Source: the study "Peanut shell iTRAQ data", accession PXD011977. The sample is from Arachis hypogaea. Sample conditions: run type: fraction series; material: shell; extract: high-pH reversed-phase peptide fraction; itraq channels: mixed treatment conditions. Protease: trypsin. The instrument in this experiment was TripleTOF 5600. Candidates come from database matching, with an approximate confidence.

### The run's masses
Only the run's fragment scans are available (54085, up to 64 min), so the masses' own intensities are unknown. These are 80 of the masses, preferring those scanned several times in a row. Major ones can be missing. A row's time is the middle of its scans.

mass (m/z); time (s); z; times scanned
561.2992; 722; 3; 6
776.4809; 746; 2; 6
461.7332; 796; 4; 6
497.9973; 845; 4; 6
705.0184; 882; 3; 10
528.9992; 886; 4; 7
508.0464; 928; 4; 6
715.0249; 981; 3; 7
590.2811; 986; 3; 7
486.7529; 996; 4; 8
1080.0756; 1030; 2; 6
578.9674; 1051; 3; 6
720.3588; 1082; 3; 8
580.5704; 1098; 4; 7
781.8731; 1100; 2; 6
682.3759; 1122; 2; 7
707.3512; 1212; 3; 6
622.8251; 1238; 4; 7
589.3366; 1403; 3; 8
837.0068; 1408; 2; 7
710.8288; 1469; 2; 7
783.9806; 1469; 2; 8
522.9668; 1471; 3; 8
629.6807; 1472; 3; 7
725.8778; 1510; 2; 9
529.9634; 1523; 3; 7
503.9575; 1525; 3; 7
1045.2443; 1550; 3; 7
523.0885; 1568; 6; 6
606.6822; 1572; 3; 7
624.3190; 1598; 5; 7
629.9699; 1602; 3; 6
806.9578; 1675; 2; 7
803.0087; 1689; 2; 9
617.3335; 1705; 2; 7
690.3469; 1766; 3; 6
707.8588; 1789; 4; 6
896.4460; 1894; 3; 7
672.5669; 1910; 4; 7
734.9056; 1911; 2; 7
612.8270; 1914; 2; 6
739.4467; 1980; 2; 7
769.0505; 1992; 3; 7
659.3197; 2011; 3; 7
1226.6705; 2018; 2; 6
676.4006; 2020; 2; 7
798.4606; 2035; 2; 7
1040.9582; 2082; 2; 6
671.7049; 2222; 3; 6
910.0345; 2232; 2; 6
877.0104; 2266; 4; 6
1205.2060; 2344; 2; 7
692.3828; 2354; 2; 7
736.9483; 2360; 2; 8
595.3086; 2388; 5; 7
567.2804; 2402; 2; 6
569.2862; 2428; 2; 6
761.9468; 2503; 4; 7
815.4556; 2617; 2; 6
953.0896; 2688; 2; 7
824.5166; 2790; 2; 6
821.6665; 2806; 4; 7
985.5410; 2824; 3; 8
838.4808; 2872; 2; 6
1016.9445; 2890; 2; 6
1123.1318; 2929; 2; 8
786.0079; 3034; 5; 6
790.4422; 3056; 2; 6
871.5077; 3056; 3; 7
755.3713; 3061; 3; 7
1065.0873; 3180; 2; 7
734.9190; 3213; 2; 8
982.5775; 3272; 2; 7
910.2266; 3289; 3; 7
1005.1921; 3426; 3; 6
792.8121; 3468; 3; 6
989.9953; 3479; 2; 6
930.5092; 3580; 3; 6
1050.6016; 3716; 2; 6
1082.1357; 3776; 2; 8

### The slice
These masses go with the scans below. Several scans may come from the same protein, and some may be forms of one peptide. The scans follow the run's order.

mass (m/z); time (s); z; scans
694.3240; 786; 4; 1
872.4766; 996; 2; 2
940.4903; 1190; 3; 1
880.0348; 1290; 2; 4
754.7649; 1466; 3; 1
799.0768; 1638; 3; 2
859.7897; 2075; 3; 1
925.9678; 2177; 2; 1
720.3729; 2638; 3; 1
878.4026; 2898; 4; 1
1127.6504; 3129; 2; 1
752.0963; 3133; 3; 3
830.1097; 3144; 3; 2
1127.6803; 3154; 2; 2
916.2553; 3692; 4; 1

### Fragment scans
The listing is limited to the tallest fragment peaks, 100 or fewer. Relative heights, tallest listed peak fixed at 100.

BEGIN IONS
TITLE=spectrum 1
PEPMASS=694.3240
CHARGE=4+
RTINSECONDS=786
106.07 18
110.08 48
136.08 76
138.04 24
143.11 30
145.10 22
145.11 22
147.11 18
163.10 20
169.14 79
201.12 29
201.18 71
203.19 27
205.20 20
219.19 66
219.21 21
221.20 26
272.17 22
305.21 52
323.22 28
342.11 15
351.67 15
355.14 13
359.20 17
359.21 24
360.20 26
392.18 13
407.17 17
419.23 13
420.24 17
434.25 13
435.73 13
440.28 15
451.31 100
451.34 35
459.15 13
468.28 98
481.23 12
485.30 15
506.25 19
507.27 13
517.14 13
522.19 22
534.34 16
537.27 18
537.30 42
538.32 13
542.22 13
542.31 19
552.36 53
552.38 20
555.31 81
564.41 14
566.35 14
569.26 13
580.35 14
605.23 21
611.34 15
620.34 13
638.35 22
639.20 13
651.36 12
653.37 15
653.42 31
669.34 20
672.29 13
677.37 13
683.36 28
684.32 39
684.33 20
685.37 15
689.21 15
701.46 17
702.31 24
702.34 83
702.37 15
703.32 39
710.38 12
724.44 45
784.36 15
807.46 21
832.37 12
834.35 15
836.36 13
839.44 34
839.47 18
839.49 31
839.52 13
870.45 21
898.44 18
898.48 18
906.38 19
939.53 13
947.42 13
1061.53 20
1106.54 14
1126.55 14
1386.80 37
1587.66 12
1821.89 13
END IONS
Fragment ions:
  451.31 y1 +K(itraq8)
  552.36 y2 +T
  653.42 y3 +T
  724.44 y4 +A
  839.47 y5 +D
  420.24 y5(2+)
  468.28 b1 +(itraq8)-Y
  555.31 b2 +S
  702.34 b3 +M(ox)
  898.48 b5 +PV
  1061.53 b6 +Y
  669.34 y10-H2O(2+)
  784.36 y12-NH3(2+)
  537.30 b2-H2O
  684.33 b3-H2O
  440.28 a1
  459.15 internal-NDDN
  136.08 imm Y
Possible peptides:
* (itraq8)-YSM(ox)PVYENDDNSSIDATTK(itraq8) - 99%
Protein: Ubiquitin carboxyl-terminal hydrolase (Ahy_A08g040170, A0A445BYR5)

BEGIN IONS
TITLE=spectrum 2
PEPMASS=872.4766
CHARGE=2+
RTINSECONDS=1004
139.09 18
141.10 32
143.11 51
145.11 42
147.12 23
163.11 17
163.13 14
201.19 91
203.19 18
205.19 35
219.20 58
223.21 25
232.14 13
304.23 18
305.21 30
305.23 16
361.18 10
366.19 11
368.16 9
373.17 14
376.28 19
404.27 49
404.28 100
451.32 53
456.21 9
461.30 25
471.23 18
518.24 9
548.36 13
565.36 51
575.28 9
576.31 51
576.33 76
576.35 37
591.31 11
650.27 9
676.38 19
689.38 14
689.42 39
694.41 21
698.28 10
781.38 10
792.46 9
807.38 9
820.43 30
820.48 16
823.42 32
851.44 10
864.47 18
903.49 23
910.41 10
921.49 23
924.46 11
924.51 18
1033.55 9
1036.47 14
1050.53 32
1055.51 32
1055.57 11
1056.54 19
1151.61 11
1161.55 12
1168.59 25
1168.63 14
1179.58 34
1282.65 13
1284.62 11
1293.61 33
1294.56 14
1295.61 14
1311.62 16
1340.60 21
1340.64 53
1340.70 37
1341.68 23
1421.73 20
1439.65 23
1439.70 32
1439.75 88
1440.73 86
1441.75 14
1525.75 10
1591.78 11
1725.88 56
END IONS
Fragment ions:
  451.32 y1 +K(itraq8)
  565.36 y2 +N
  694.41 y3 +E
  924.51 y5 +TE
  1168.63 y7 +IM
  404.28 b1 +(itraq8)-V
  461.30 b2 +G
  576.33 b3 +D
  689.42 b4 +I
  921.49 b6 +MT
  1050.53 b7 +E
  1179.58 b8 +E
  1293.61 b9 +N
  1151.61 y7-NH3
  576.31 y7-NH3(2+)
  903.49 b6-H2O
  376.28 a1
Possible peptides:
* (itraq8)-VGDIMTEENK(itraq8) - 99%
Protein: CBS domain-containing protein (Ahy_B07g087366, A0A444YBV0)

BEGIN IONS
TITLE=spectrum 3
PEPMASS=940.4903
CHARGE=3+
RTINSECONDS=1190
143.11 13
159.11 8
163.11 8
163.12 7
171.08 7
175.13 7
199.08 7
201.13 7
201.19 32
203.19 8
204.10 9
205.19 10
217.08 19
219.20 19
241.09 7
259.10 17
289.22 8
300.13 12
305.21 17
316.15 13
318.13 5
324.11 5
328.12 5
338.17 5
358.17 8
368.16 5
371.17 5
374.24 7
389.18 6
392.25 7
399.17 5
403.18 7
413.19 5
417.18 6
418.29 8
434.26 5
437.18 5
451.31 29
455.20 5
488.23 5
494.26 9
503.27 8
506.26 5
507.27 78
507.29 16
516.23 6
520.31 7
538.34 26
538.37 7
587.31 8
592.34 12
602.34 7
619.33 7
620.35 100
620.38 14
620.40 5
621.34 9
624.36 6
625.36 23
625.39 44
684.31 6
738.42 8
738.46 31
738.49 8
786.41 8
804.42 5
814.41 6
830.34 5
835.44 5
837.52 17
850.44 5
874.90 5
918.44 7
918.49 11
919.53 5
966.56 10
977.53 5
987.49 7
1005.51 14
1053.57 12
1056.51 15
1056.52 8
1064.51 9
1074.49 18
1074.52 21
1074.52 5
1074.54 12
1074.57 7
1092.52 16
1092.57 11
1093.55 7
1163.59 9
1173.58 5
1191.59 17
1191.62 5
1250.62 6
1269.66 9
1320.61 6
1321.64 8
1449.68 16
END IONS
Fragment ions:
  451.31 y1 +K(itraq8)
  538.34 y2 +S
  625.39 y3 +S
  738.46 y4 +L
  837.52 y5 +V
  966.56 y6 +E
  1269.66 y9 +DTS
  392.25 b1 +(itraq8)-S
  507.27 b2 +D
  620.35 b3 +L
  804.42 b5 +PS
  918.49 b6 +N
  1005.51 b7 +S
  1092.57 b8 +S
  1191.62 b9 +V
  1449.68 b11 +EE
  602.34 b3-H2O
  786.41 b5-H2O
  987.49 b7-H2O
  1074.54 b8-H2O
  1173.58 b9-H2O
  592.34 a3
Possible peptides:
* (itraq8)-SDLPSNSSVEETDTSEVLSSK(itraq8) - 99%
Protein: Uncharacterized protein (Ahy_B01g055337, A0A445AVY8)

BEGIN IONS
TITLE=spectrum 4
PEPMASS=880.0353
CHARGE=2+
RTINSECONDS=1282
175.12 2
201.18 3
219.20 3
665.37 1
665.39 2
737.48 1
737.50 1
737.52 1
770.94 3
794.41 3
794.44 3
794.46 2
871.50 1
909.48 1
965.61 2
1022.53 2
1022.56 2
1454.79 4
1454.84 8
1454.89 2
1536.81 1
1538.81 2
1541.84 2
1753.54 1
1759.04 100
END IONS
Fragment ions:
  665.39 y5
  794.44 y6 +E
  909.48 y7 +D
  1022.56 y8 +L
  737.52 b1 +(itraq8)-K(itraq8)
  965.61 b3 +LD
  871.50 prec-NH3(2+)
Possible peptides:
* (itraq8)-K(itraq8)LDEYLLTR - 90%
Protein: Translation elongation factor EF1B beta/delta subunit guanine nucleotide exchange domain-containing protein (Ahy_B09g095099, A0A444XCY9)

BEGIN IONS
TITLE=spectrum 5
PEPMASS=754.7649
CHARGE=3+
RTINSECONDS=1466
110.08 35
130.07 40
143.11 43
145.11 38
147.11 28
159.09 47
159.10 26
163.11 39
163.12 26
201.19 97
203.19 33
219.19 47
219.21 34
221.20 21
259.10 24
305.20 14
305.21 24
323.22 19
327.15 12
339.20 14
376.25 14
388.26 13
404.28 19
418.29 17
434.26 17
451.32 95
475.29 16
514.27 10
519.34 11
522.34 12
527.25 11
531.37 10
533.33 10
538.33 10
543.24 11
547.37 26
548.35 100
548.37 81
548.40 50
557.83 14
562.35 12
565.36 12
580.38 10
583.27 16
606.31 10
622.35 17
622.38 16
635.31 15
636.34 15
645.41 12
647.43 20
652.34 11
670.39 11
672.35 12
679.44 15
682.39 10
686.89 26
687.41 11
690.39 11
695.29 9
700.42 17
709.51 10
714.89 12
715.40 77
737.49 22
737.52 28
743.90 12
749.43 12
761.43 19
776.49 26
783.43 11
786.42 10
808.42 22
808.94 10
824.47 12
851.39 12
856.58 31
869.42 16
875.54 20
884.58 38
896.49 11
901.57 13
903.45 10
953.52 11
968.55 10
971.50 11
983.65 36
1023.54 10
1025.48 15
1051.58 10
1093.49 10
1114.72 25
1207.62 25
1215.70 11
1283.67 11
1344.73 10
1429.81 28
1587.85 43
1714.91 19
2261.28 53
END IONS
Fragment ions:
  451.32 y1 +K(itraq8)
  548.37 y2 +P
  647.43 y3 +V
  737.52 b1 +(itraq8)-K(itraq8)
  884.58 b2 +F
  983.65 b3 +V
  622.38 b5(2+) +ME
  686.89 b6(2+) +E
  1429.81 b7 +G
  715.40 b7(2+)
  1714.91 b9 +WV
  709.51 a1
  856.58 a2
  159.09 imm W
  305.21 whole tag
Possible peptides:
* (itraq8)-K(itraq8)FVMEEGWVPK(itraq8) - 99%
Protein: Ubiquitin carboxyl-terminal hydrolase (Ahy_A08g040170, A0A445BYR5)

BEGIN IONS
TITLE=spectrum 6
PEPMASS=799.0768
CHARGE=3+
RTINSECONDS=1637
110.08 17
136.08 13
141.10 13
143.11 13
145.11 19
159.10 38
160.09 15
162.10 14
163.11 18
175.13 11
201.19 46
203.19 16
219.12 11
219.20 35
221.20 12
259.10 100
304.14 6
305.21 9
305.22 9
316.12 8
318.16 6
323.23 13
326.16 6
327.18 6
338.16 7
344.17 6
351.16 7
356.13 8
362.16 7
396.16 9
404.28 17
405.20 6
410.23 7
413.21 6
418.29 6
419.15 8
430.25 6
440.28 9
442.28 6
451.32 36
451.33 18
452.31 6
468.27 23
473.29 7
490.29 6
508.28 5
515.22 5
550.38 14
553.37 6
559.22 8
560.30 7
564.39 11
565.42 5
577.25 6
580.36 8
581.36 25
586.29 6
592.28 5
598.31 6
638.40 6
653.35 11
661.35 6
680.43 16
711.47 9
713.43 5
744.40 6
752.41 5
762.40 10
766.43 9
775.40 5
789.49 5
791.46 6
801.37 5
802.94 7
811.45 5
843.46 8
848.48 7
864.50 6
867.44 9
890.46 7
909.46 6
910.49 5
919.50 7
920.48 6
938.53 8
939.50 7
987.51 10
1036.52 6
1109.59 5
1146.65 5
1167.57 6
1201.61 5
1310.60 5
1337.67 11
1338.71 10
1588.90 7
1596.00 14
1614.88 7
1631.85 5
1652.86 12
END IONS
Fragment ions:
  451.32 y1 +K(itraq8)
  564.39 y2 +I
  711.47 y3 +F
  468.27 b1 +(itraq8)-Y
  581.36 b2 +L
  680.43 b3 +V
  938.53 b5 +EE
  592.28 y8-NH3(2+)
  791.46 b4-H2O
  440.28 a1
  553.37 a2
  305.21 whole tag
Possible peptides:
* (itraq8)-YLVEEQEDDGDSFIK(itraq8) - 85%
Protein: Smr domain-containing protein (Ahy_A04g021069, A0A445DJE1)

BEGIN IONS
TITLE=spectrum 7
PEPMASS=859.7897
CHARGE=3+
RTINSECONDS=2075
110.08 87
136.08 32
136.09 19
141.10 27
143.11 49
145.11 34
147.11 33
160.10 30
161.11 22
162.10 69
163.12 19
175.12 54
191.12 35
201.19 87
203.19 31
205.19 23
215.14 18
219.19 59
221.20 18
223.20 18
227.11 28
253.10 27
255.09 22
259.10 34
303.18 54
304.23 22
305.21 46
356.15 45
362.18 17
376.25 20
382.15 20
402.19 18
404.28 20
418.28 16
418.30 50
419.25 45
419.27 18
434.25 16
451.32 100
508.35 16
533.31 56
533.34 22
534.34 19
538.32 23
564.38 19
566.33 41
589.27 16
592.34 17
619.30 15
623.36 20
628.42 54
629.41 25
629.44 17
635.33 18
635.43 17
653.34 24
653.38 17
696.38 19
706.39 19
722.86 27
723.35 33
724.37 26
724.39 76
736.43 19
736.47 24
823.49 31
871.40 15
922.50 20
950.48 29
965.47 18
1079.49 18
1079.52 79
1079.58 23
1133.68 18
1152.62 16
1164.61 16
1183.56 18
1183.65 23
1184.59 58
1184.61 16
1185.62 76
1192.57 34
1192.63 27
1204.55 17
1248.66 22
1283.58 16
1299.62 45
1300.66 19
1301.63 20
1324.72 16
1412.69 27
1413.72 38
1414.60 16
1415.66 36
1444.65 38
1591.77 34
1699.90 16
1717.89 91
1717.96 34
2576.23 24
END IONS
Fragment ions:
  451.32 y1 +K(itraq8)
  1248.66 y8
  419.25 b1 +(itraq8)-N
  566.33 b2 +F
  653.34 b3 +S
  724.39 b4 +A
  950.48 b6 +PE
  1079.52 b7 +E
  1192.63 b8 +I
  722.86 b10(2+) +HD
  1591.77 b11 +F
  706.39 b4-H2O
  538.32 a2
  922.50 a6
  136.08 imm Y
  305.21 whole tag
Possible peptides:
* (itraq8)-NFSAPEEIHDFYSTALK(itraq8) - 99%
Protein: Ubiquitin carboxyl-terminal hydrolase (Ahy_A08g040170, A0A445BYR5)

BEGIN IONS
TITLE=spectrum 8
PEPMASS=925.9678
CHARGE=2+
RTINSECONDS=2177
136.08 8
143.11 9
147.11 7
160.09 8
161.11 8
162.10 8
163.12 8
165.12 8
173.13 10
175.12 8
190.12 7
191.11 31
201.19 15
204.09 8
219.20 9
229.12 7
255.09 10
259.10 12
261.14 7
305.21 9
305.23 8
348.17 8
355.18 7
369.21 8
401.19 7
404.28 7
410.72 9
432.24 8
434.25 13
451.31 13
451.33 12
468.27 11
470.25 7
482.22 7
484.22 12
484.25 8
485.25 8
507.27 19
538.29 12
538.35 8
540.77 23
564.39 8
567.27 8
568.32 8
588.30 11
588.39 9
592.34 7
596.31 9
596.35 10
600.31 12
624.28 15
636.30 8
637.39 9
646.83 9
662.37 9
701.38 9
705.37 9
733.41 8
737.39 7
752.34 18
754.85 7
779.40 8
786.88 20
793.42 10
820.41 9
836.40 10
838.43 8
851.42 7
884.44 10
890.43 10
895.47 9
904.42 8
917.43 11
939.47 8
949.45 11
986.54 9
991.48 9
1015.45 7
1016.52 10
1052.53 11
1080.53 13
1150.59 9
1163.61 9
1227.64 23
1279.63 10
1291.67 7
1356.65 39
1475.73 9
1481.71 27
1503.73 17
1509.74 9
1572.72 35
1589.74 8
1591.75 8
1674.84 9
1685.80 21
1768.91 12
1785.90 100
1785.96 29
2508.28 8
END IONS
Fragment ions:
  261.14 y2 +IE
  348.17 y3 +S
  624.28 y5 +EF
  884.44 y7 +LF
  468.27 b1 +(itraq8)-Y
  596.35 b2 +Q
  733.41 b3 +H
  820.41 b4 +S
  1080.53 b6 +M(ox)L
  540.77 b6(2+)
  1227.64 b7 +F
  1356.65 b8 +E
  1503.73 b9 +F
  949.45 b5-H2O
  1163.61 b7-CH4SO
  1572.72 b10-H2O
  786.88 b10-H2O(2+)
  1685.80 b11-H2O
  1475.73 a9
  917.43 prec-NH3(2+)
  136.08 imm Y
  305.21 whole tag
Possible peptides:
* (itraq8)-YQHSM(ox)LFEFSIE - 99%
Protein: Aldose 1-epimerase (Ahy_A05g022821, A0A445D1Z9)

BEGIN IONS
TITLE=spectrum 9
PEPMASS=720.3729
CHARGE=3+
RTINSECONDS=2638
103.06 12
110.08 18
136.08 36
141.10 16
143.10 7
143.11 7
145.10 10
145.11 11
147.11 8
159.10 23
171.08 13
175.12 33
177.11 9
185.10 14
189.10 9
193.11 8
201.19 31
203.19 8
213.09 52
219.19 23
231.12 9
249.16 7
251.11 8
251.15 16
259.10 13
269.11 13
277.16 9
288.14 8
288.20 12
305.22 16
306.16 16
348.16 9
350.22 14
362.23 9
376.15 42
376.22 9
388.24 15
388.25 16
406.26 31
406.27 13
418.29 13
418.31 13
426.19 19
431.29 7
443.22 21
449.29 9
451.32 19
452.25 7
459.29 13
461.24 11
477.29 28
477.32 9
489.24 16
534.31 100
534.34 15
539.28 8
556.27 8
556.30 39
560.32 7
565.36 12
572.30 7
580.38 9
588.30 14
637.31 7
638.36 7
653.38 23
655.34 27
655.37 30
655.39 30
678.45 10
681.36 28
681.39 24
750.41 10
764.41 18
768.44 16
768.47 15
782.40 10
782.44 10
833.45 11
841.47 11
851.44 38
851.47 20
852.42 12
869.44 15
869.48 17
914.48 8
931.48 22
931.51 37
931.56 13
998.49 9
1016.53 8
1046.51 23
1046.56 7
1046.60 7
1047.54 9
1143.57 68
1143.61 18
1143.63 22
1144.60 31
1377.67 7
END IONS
Fragment ions:
  306.16 y2 +MR
  443.22 y3 +H
  556.30 y4 +L
  655.37 y5 +V
  768.44 y6 +L
  931.51 y7 +Y
  1046.56 y8 +D
  1143.61 y9 +P
  572.30 y9(2+)
  406.26 b1 +(itraq8)-T
  477.29 b2 +A
  534.31 b3 +G
  681.39 b4 +F
  782.44 b5 +T
  869.48 b6 +S
  1016.53 b7 +F
  426.19 y3-NH3
  539.28 y4-NH3
  638.36 y5-NH3
  376.22 y6-NH3(2+)
  914.48 y7-NH3
  637.31 y10-NH3(2+)
  459.29 b2-H2O
  851.44 b6-H2O
  449.29 a2
  841.47 a6
  350.22 internal-VLH
  376.15 internal-PDY
  489.24 internal-PDYL
  588.30 internal-PDYLV
  305.22 whole tag
Possible peptides:
* (itraq8)-TAGFTSFPDYLVLHMR - 99%
Protein: Ubiquitin carboxyl-terminal hydrolase (Ahy_A08g040170, A0A445BYR5)

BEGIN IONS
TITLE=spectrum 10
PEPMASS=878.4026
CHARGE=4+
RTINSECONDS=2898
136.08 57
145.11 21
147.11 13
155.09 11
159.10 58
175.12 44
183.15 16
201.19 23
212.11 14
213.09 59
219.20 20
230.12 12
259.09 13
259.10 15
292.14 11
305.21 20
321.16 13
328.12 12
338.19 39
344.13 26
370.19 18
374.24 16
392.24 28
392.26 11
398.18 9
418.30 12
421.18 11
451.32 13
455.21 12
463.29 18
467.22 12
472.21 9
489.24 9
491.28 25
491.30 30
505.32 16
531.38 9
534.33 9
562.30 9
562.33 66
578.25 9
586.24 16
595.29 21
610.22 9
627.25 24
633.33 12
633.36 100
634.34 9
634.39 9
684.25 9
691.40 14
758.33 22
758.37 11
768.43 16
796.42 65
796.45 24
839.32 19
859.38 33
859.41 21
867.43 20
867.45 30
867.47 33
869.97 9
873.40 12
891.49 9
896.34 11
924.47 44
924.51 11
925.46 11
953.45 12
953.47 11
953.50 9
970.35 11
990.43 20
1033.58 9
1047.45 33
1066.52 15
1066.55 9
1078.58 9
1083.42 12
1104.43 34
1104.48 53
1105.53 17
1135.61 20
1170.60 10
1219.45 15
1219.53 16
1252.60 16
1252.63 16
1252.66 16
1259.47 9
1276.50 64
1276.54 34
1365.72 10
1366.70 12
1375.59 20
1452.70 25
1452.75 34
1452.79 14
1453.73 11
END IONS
Fragment ions:
  338.19 y2 +YR
  467.22 y3 +E
  595.29 y4 +Q
  758.33 y5 +Y
  859.38 y6 +T
  990.43 y7 +M
  1047.45 y8 +G
  1104.48 y9 +G
  1219.53 y10 +N(deam)
  1276.54 y11 +G
  1375.59 y12 +V
  491.30 b1 +(itraq8)-W
  562.33 b2 +A
  633.36 b3 +A
  796.42 b4 +Y
  867.47 b5 +A
  924.47 b6 +G
  1078.58 b8 +PG
  578.25 y4-NH3
  463.29 a1
  534.33 a2
  328.12 internal-DPD
  344.13 internal-PDM
  627.25 internal-PGGWND
  305.21 whole tag
Possible peptides:
* (itraq8)-WAAYAGPGGWNDPDMLEVGN(deam)GGMTYQEYR - 98%
Protein: Alpha-galactosidase (Ahy_B10g104153, A0A444X4U2)

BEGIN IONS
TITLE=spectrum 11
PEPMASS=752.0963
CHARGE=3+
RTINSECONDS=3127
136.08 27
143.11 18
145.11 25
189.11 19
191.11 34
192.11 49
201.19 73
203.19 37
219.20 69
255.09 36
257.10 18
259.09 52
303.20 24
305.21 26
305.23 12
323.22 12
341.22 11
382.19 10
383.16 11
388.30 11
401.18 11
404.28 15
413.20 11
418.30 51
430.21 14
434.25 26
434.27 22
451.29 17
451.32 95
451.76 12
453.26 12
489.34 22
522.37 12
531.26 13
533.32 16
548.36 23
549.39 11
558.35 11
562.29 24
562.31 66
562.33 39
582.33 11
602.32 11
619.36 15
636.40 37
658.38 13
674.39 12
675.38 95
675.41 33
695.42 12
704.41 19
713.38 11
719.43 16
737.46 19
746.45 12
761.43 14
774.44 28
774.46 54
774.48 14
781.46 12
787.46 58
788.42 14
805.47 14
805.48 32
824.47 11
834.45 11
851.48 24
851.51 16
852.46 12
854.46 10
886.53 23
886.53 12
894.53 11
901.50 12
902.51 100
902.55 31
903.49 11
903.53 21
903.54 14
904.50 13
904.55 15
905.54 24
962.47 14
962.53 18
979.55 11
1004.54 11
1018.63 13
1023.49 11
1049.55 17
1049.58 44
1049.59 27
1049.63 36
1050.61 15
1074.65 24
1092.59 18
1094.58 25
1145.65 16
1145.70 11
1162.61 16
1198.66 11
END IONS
Fragment ions:
  451.32 y1 +K(itraq8)
  636.40 y3 +GQ
  851.48 y5 +NT
  979.55 y6 +Q
  434.25 b1 +(itraq8)-E
  562.31 b2 +Q
  675.41 b3 +I
  774.46 b4 +V
  902.51 b5 +Q
  1049.59 b6 +F
  619.36 y3-NH3
  719.43 y4-H2O
  834.45 y5-NH3
  962.53 y6-NH3
  781.46 y11-H2O(2+)
  658.38 b3-NH3
  1145.65 b7-NH3
  341.22 internal-QIV
  305.21 whole tag
Possible peptides:
* (itraq8)-EQIVQFILQNTGQK(itraq8) - 99%
Protein: Phospholipase A-2-activating protein (Ahy_B03g068150, A0A445A8S8)

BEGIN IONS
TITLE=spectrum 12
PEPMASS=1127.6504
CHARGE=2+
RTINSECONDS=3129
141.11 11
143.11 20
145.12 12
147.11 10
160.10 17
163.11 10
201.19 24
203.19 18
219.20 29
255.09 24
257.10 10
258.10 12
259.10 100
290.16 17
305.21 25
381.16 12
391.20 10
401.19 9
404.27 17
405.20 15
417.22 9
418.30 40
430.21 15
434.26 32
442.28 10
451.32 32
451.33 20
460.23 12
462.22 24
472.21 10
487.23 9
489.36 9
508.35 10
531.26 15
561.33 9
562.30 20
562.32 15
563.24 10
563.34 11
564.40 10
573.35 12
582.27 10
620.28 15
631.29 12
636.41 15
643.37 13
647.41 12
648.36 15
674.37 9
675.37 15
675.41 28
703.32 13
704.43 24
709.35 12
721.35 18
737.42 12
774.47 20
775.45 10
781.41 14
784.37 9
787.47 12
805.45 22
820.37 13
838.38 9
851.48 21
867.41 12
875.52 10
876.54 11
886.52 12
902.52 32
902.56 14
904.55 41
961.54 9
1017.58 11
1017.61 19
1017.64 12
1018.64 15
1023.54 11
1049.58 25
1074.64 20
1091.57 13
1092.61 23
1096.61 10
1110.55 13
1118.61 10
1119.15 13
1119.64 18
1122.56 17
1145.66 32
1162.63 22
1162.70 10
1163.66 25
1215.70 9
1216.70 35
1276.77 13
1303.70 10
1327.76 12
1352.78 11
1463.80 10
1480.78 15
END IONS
The same neutral mass as scan 11, in a different charge state and at about the same time. Recurring here: scan 11's b1, b4, b5, b6, y1, y3 and y5.
Fragment ions:
  451.32 y1 +K(itraq8)
  636.41 y3 +GQ
  851.48 y5 +NT
  1352.78 y9
  434.26 b1 +(itraq8)-E
  562.32 b2 +Q
  774.47 b4 +IV
  902.52 b5 +Q
  1049.58 b6 +F
  961.54 y6-H2O
  1074.64 y7-H2O
  1463.80 y10-NH3
  1145.66 b7-NH3
  647.41 a3
  1119.15 prec-NH3(2+)
  305.21 whole tag
Possible peptides:
* (itraq8)-EQIVQFILQNTGQK(itraq8) - 99%
Protein: Phospholipase A-2-activating protein (Ahy_B03g068150, A0A445A8S8)

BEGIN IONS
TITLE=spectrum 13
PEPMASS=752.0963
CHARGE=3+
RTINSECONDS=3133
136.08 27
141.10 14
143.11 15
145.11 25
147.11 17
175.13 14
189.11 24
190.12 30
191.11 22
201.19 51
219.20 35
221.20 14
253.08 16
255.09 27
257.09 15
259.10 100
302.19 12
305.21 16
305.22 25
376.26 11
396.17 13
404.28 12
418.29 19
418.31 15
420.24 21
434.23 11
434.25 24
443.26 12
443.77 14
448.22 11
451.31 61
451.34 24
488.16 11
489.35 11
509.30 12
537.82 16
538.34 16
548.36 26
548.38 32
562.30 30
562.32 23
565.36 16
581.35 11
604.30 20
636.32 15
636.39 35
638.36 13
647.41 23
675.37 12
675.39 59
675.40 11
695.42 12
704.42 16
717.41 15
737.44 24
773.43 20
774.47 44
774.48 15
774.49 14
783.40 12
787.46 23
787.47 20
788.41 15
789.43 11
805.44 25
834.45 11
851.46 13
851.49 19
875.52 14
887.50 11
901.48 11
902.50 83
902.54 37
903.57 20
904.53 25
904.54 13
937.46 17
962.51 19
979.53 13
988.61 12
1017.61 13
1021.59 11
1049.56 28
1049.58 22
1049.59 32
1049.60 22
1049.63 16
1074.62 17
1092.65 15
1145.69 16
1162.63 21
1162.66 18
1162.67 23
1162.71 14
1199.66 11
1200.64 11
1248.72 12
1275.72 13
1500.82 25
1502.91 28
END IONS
The same precursor as scan 11 and at about the same time. The peaks in common include that scan's b1, b3, b4, b6, y1, y3, y5 and y6.
Fragment ions:
  451.31 y1 +K(itraq8)
  636.39 y3 +GQ
  737.44 y4 +T
  851.49 y5 +N
  979.53 y6 +Q
  1092.65 y7 +L
  434.25 b1 +(itraq8)-E
  562.32 b2 +Q
  675.39 b3 +I
  774.47 b4 +V
  902.54 b5 +Q
  1049.59 b6 +F
  1162.67 b7 +I
  834.45 y5-NH3
  962.51 y6-NH3
  1074.62 y7-H2O
  537.82 y7-H2O(2+)
  902.50 y13-NH3(2+)
  1500.82 b10-NH3
  647.41 a3
Possible peptides:
* (itraq8)-EQIVQFILQNTGQK(itraq8) - 99%
Protein: Phospholipase A-2-activating protein (Ahy_B03g068150, A0A445A8S8)

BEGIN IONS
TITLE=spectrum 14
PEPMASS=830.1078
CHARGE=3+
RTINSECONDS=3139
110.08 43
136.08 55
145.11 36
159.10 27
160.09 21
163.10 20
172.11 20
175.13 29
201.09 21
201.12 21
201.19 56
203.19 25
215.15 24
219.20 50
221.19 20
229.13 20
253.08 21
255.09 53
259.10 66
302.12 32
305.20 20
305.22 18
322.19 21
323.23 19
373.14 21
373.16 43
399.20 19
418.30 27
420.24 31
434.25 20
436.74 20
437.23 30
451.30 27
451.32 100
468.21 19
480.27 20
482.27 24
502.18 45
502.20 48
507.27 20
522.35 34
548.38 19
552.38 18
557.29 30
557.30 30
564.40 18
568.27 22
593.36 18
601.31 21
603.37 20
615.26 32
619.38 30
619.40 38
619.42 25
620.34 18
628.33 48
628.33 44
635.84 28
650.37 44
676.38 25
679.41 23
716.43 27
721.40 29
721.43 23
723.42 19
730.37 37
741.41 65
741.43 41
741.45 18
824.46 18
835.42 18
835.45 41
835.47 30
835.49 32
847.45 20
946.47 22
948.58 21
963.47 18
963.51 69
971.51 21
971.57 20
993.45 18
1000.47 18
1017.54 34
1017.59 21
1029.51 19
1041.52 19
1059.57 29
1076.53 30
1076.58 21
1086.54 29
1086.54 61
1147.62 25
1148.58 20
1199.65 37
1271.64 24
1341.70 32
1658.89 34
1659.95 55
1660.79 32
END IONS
Fragment ions:
  322.19 y2 +FR
  650.37 y6
  721.40 y7 +A
  835.45 y8 +N
  963.51 y9 +Q
  1076.58 y10 +L
  1147.62 y11 +A
  420.24 b1 +(itraq8)-D
  557.30 b2 +H
  628.33 b3 +A
  741.41 b4 +I
  436.74 b5(2+) +M
  971.51 b6 +V
  1086.54 b7 +N(deam)
  1199.65 b8 +L
  635.84 b9(2+) +A
  1341.70 b10 +A
  946.47 y9-NH3
  1059.57 y10-NH3
  601.31 y12-NH3(2+)
Possible peptides:
* (itraq8)-DHAIMVN(deam)LAAALQNAGISAFR - 95%
Protein: Serine aminopeptidase S33 domain-containing protein (Ahy_B01g054973, A0A445AUM7)

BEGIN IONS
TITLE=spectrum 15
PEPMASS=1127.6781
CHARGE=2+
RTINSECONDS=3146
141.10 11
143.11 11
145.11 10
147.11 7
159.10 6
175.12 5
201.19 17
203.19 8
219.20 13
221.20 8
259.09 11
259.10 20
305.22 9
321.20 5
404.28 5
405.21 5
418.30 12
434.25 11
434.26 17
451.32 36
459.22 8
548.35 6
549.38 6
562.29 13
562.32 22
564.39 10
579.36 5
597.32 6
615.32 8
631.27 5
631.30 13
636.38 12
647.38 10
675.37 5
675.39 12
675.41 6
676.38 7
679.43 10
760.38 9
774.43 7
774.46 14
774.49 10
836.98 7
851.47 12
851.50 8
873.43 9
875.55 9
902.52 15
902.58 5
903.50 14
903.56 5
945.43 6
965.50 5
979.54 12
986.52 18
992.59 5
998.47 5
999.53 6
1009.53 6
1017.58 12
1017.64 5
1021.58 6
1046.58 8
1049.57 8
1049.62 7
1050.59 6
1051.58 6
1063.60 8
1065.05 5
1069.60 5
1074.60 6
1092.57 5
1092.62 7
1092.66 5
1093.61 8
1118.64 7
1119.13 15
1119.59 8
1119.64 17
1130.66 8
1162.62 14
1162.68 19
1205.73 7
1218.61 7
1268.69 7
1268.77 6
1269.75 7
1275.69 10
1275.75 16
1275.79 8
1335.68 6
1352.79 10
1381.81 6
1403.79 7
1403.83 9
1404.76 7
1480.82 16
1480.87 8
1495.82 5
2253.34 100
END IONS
The same precursor as scan 12 and at about the same time. Recurring here: that scan's b1, b2, b4, b5, y1 and y9.
Fragment ions:
  451.32 y1 +K(itraq8)
  851.50 y5
  979.54 y6 +Q
  1092.62 y7 +L
  1205.73 y8 +I
  1352.79 y9 +F
  1480.82 y10 +Q
  434.26 b1 +(itraq8)-E
  562.32 b2 +Q
  675.39 b3 +I
  774.46 b4 +V
  902.52 b5 +Q
  1162.68 b7 +FI
  1275.75 b8 +L
  1403.83 b9 +Q
  1074.60 y7-H2O
  1118.64 prec-H2O(2+)
  1119.13 prec-NH3(2+)
Possible peptides:
* (itraq8)-EQIVQFILQNTGQK(itraq8) - 99%
Protein: Phospholipase A-2-activating protein (Ahy_B03g068150, A0A445A8S8)

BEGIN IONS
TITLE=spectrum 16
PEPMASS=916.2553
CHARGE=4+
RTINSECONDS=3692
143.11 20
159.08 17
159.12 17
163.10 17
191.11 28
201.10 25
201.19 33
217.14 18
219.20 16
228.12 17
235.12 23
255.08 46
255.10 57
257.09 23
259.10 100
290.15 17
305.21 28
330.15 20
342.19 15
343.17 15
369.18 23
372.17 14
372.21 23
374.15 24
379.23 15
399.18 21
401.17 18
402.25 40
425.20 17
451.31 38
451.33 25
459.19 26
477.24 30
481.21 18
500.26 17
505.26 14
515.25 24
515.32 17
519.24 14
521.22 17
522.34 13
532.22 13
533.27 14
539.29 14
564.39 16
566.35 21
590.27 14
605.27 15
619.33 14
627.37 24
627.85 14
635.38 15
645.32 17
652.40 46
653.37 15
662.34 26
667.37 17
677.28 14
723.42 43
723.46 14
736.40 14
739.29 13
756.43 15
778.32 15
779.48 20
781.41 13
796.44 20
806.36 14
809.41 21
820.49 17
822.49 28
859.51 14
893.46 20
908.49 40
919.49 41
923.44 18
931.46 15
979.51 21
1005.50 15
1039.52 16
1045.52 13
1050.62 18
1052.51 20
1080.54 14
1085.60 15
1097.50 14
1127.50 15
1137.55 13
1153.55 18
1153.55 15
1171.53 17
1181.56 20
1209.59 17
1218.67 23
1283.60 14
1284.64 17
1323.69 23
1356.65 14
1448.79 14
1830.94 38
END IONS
Fragment ions: no ion series assigned
Possible peptides: none found

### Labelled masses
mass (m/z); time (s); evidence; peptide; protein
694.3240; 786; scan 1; (itraq8)-YSM(ox)PVYENDDNSSIDATTK(itraq8); Ubiquitin carboxyl-terminal hydrolase (A0A445BYR5)
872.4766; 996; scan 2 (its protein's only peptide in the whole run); (itraq8)-VGDIMTEENK(itraq8); CBS domain-containing protein (A0A444YBV0) (rests on one peptide)
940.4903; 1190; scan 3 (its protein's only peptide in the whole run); (itraq8)-SDLPSNSSVEETDTSEVLSSK(itraq8); Uncharacterized protein (A0A445AVY8) (rests on one peptide)
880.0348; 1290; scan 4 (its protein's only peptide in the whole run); (itraq8)-K(itraq8)LDEYLLTR; Translation elongation factor EF1B beta/delta subunit guanine nucleotide exchange domain-containing protein (A0A444XCY9) (rests on one peptide)
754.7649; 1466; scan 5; (itraq8)-K(itraq8)FVMEEGWVPK(itraq8); Ubiquitin carboxyl-terminal hydrolase (A0A445BYR5)
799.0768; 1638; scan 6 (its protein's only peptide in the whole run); (itraq8)-YLVEEQEDDGDSFIK(itraq8); Smr domain-containing protein (A0A445DJE1) (rests on one peptide)
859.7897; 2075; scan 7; (itraq8)-NFSAPEEIHDFYSTALK(itraq8); Ubiquitin carboxyl-terminal hydrolase (A0A445BYR5)
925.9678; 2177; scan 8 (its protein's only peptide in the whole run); (itraq8)-YQHSM(ox)LFEFSIE; Aldose 1-epimerase (A0A445D1Z9) (rests on one peptide)
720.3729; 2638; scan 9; (itraq8)-TAGFTSFPDYLVLHMR; Ubiquitin carboxyl-terminal hydrolase (A0A445BYR5)
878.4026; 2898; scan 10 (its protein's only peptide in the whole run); (itraq8)-WAAYAGPGGWNDPDMLEVGN(deam)GGMTYQEYR; Alpha-galactosidase (A0A444X4U2) (rests on one peptide)
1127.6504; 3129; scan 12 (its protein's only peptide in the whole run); (itraq8)-EQIVQFILQNTGQK(itraq8); Phospholipase A-2-activating protein (A0A445A8S8) (rests on one peptide)
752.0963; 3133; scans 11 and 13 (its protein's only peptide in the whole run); (itraq8)-EQIVQFILQNTGQK(itraq8); Phospholipase A-2-activating protein (A0A445A8S8) (rests on one peptide)
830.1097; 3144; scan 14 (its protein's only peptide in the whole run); (itraq8)-DHAIMVN(deam)LAAALQNAGISAFR; Serine aminopeptidase S33 domain-containing protein (A0A445AUM7) (rests on one peptide)
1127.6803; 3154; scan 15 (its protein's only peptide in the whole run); (itraq8)-EQIVQFILQNTGQK(itraq8); Phospholipase A-2-activating protein (A0A445A8S8) (rests on one peptide)
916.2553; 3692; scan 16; unassigned; -

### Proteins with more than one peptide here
- Scans 1, 5, 7 and 9: 4 peptides of Ubiquitin carboxyl-terminal hydrolase (Ahy_A08g040170, A0A445BYR5). These scans cover residues 379-397, 530-546 and 554-580 of its 810 residues.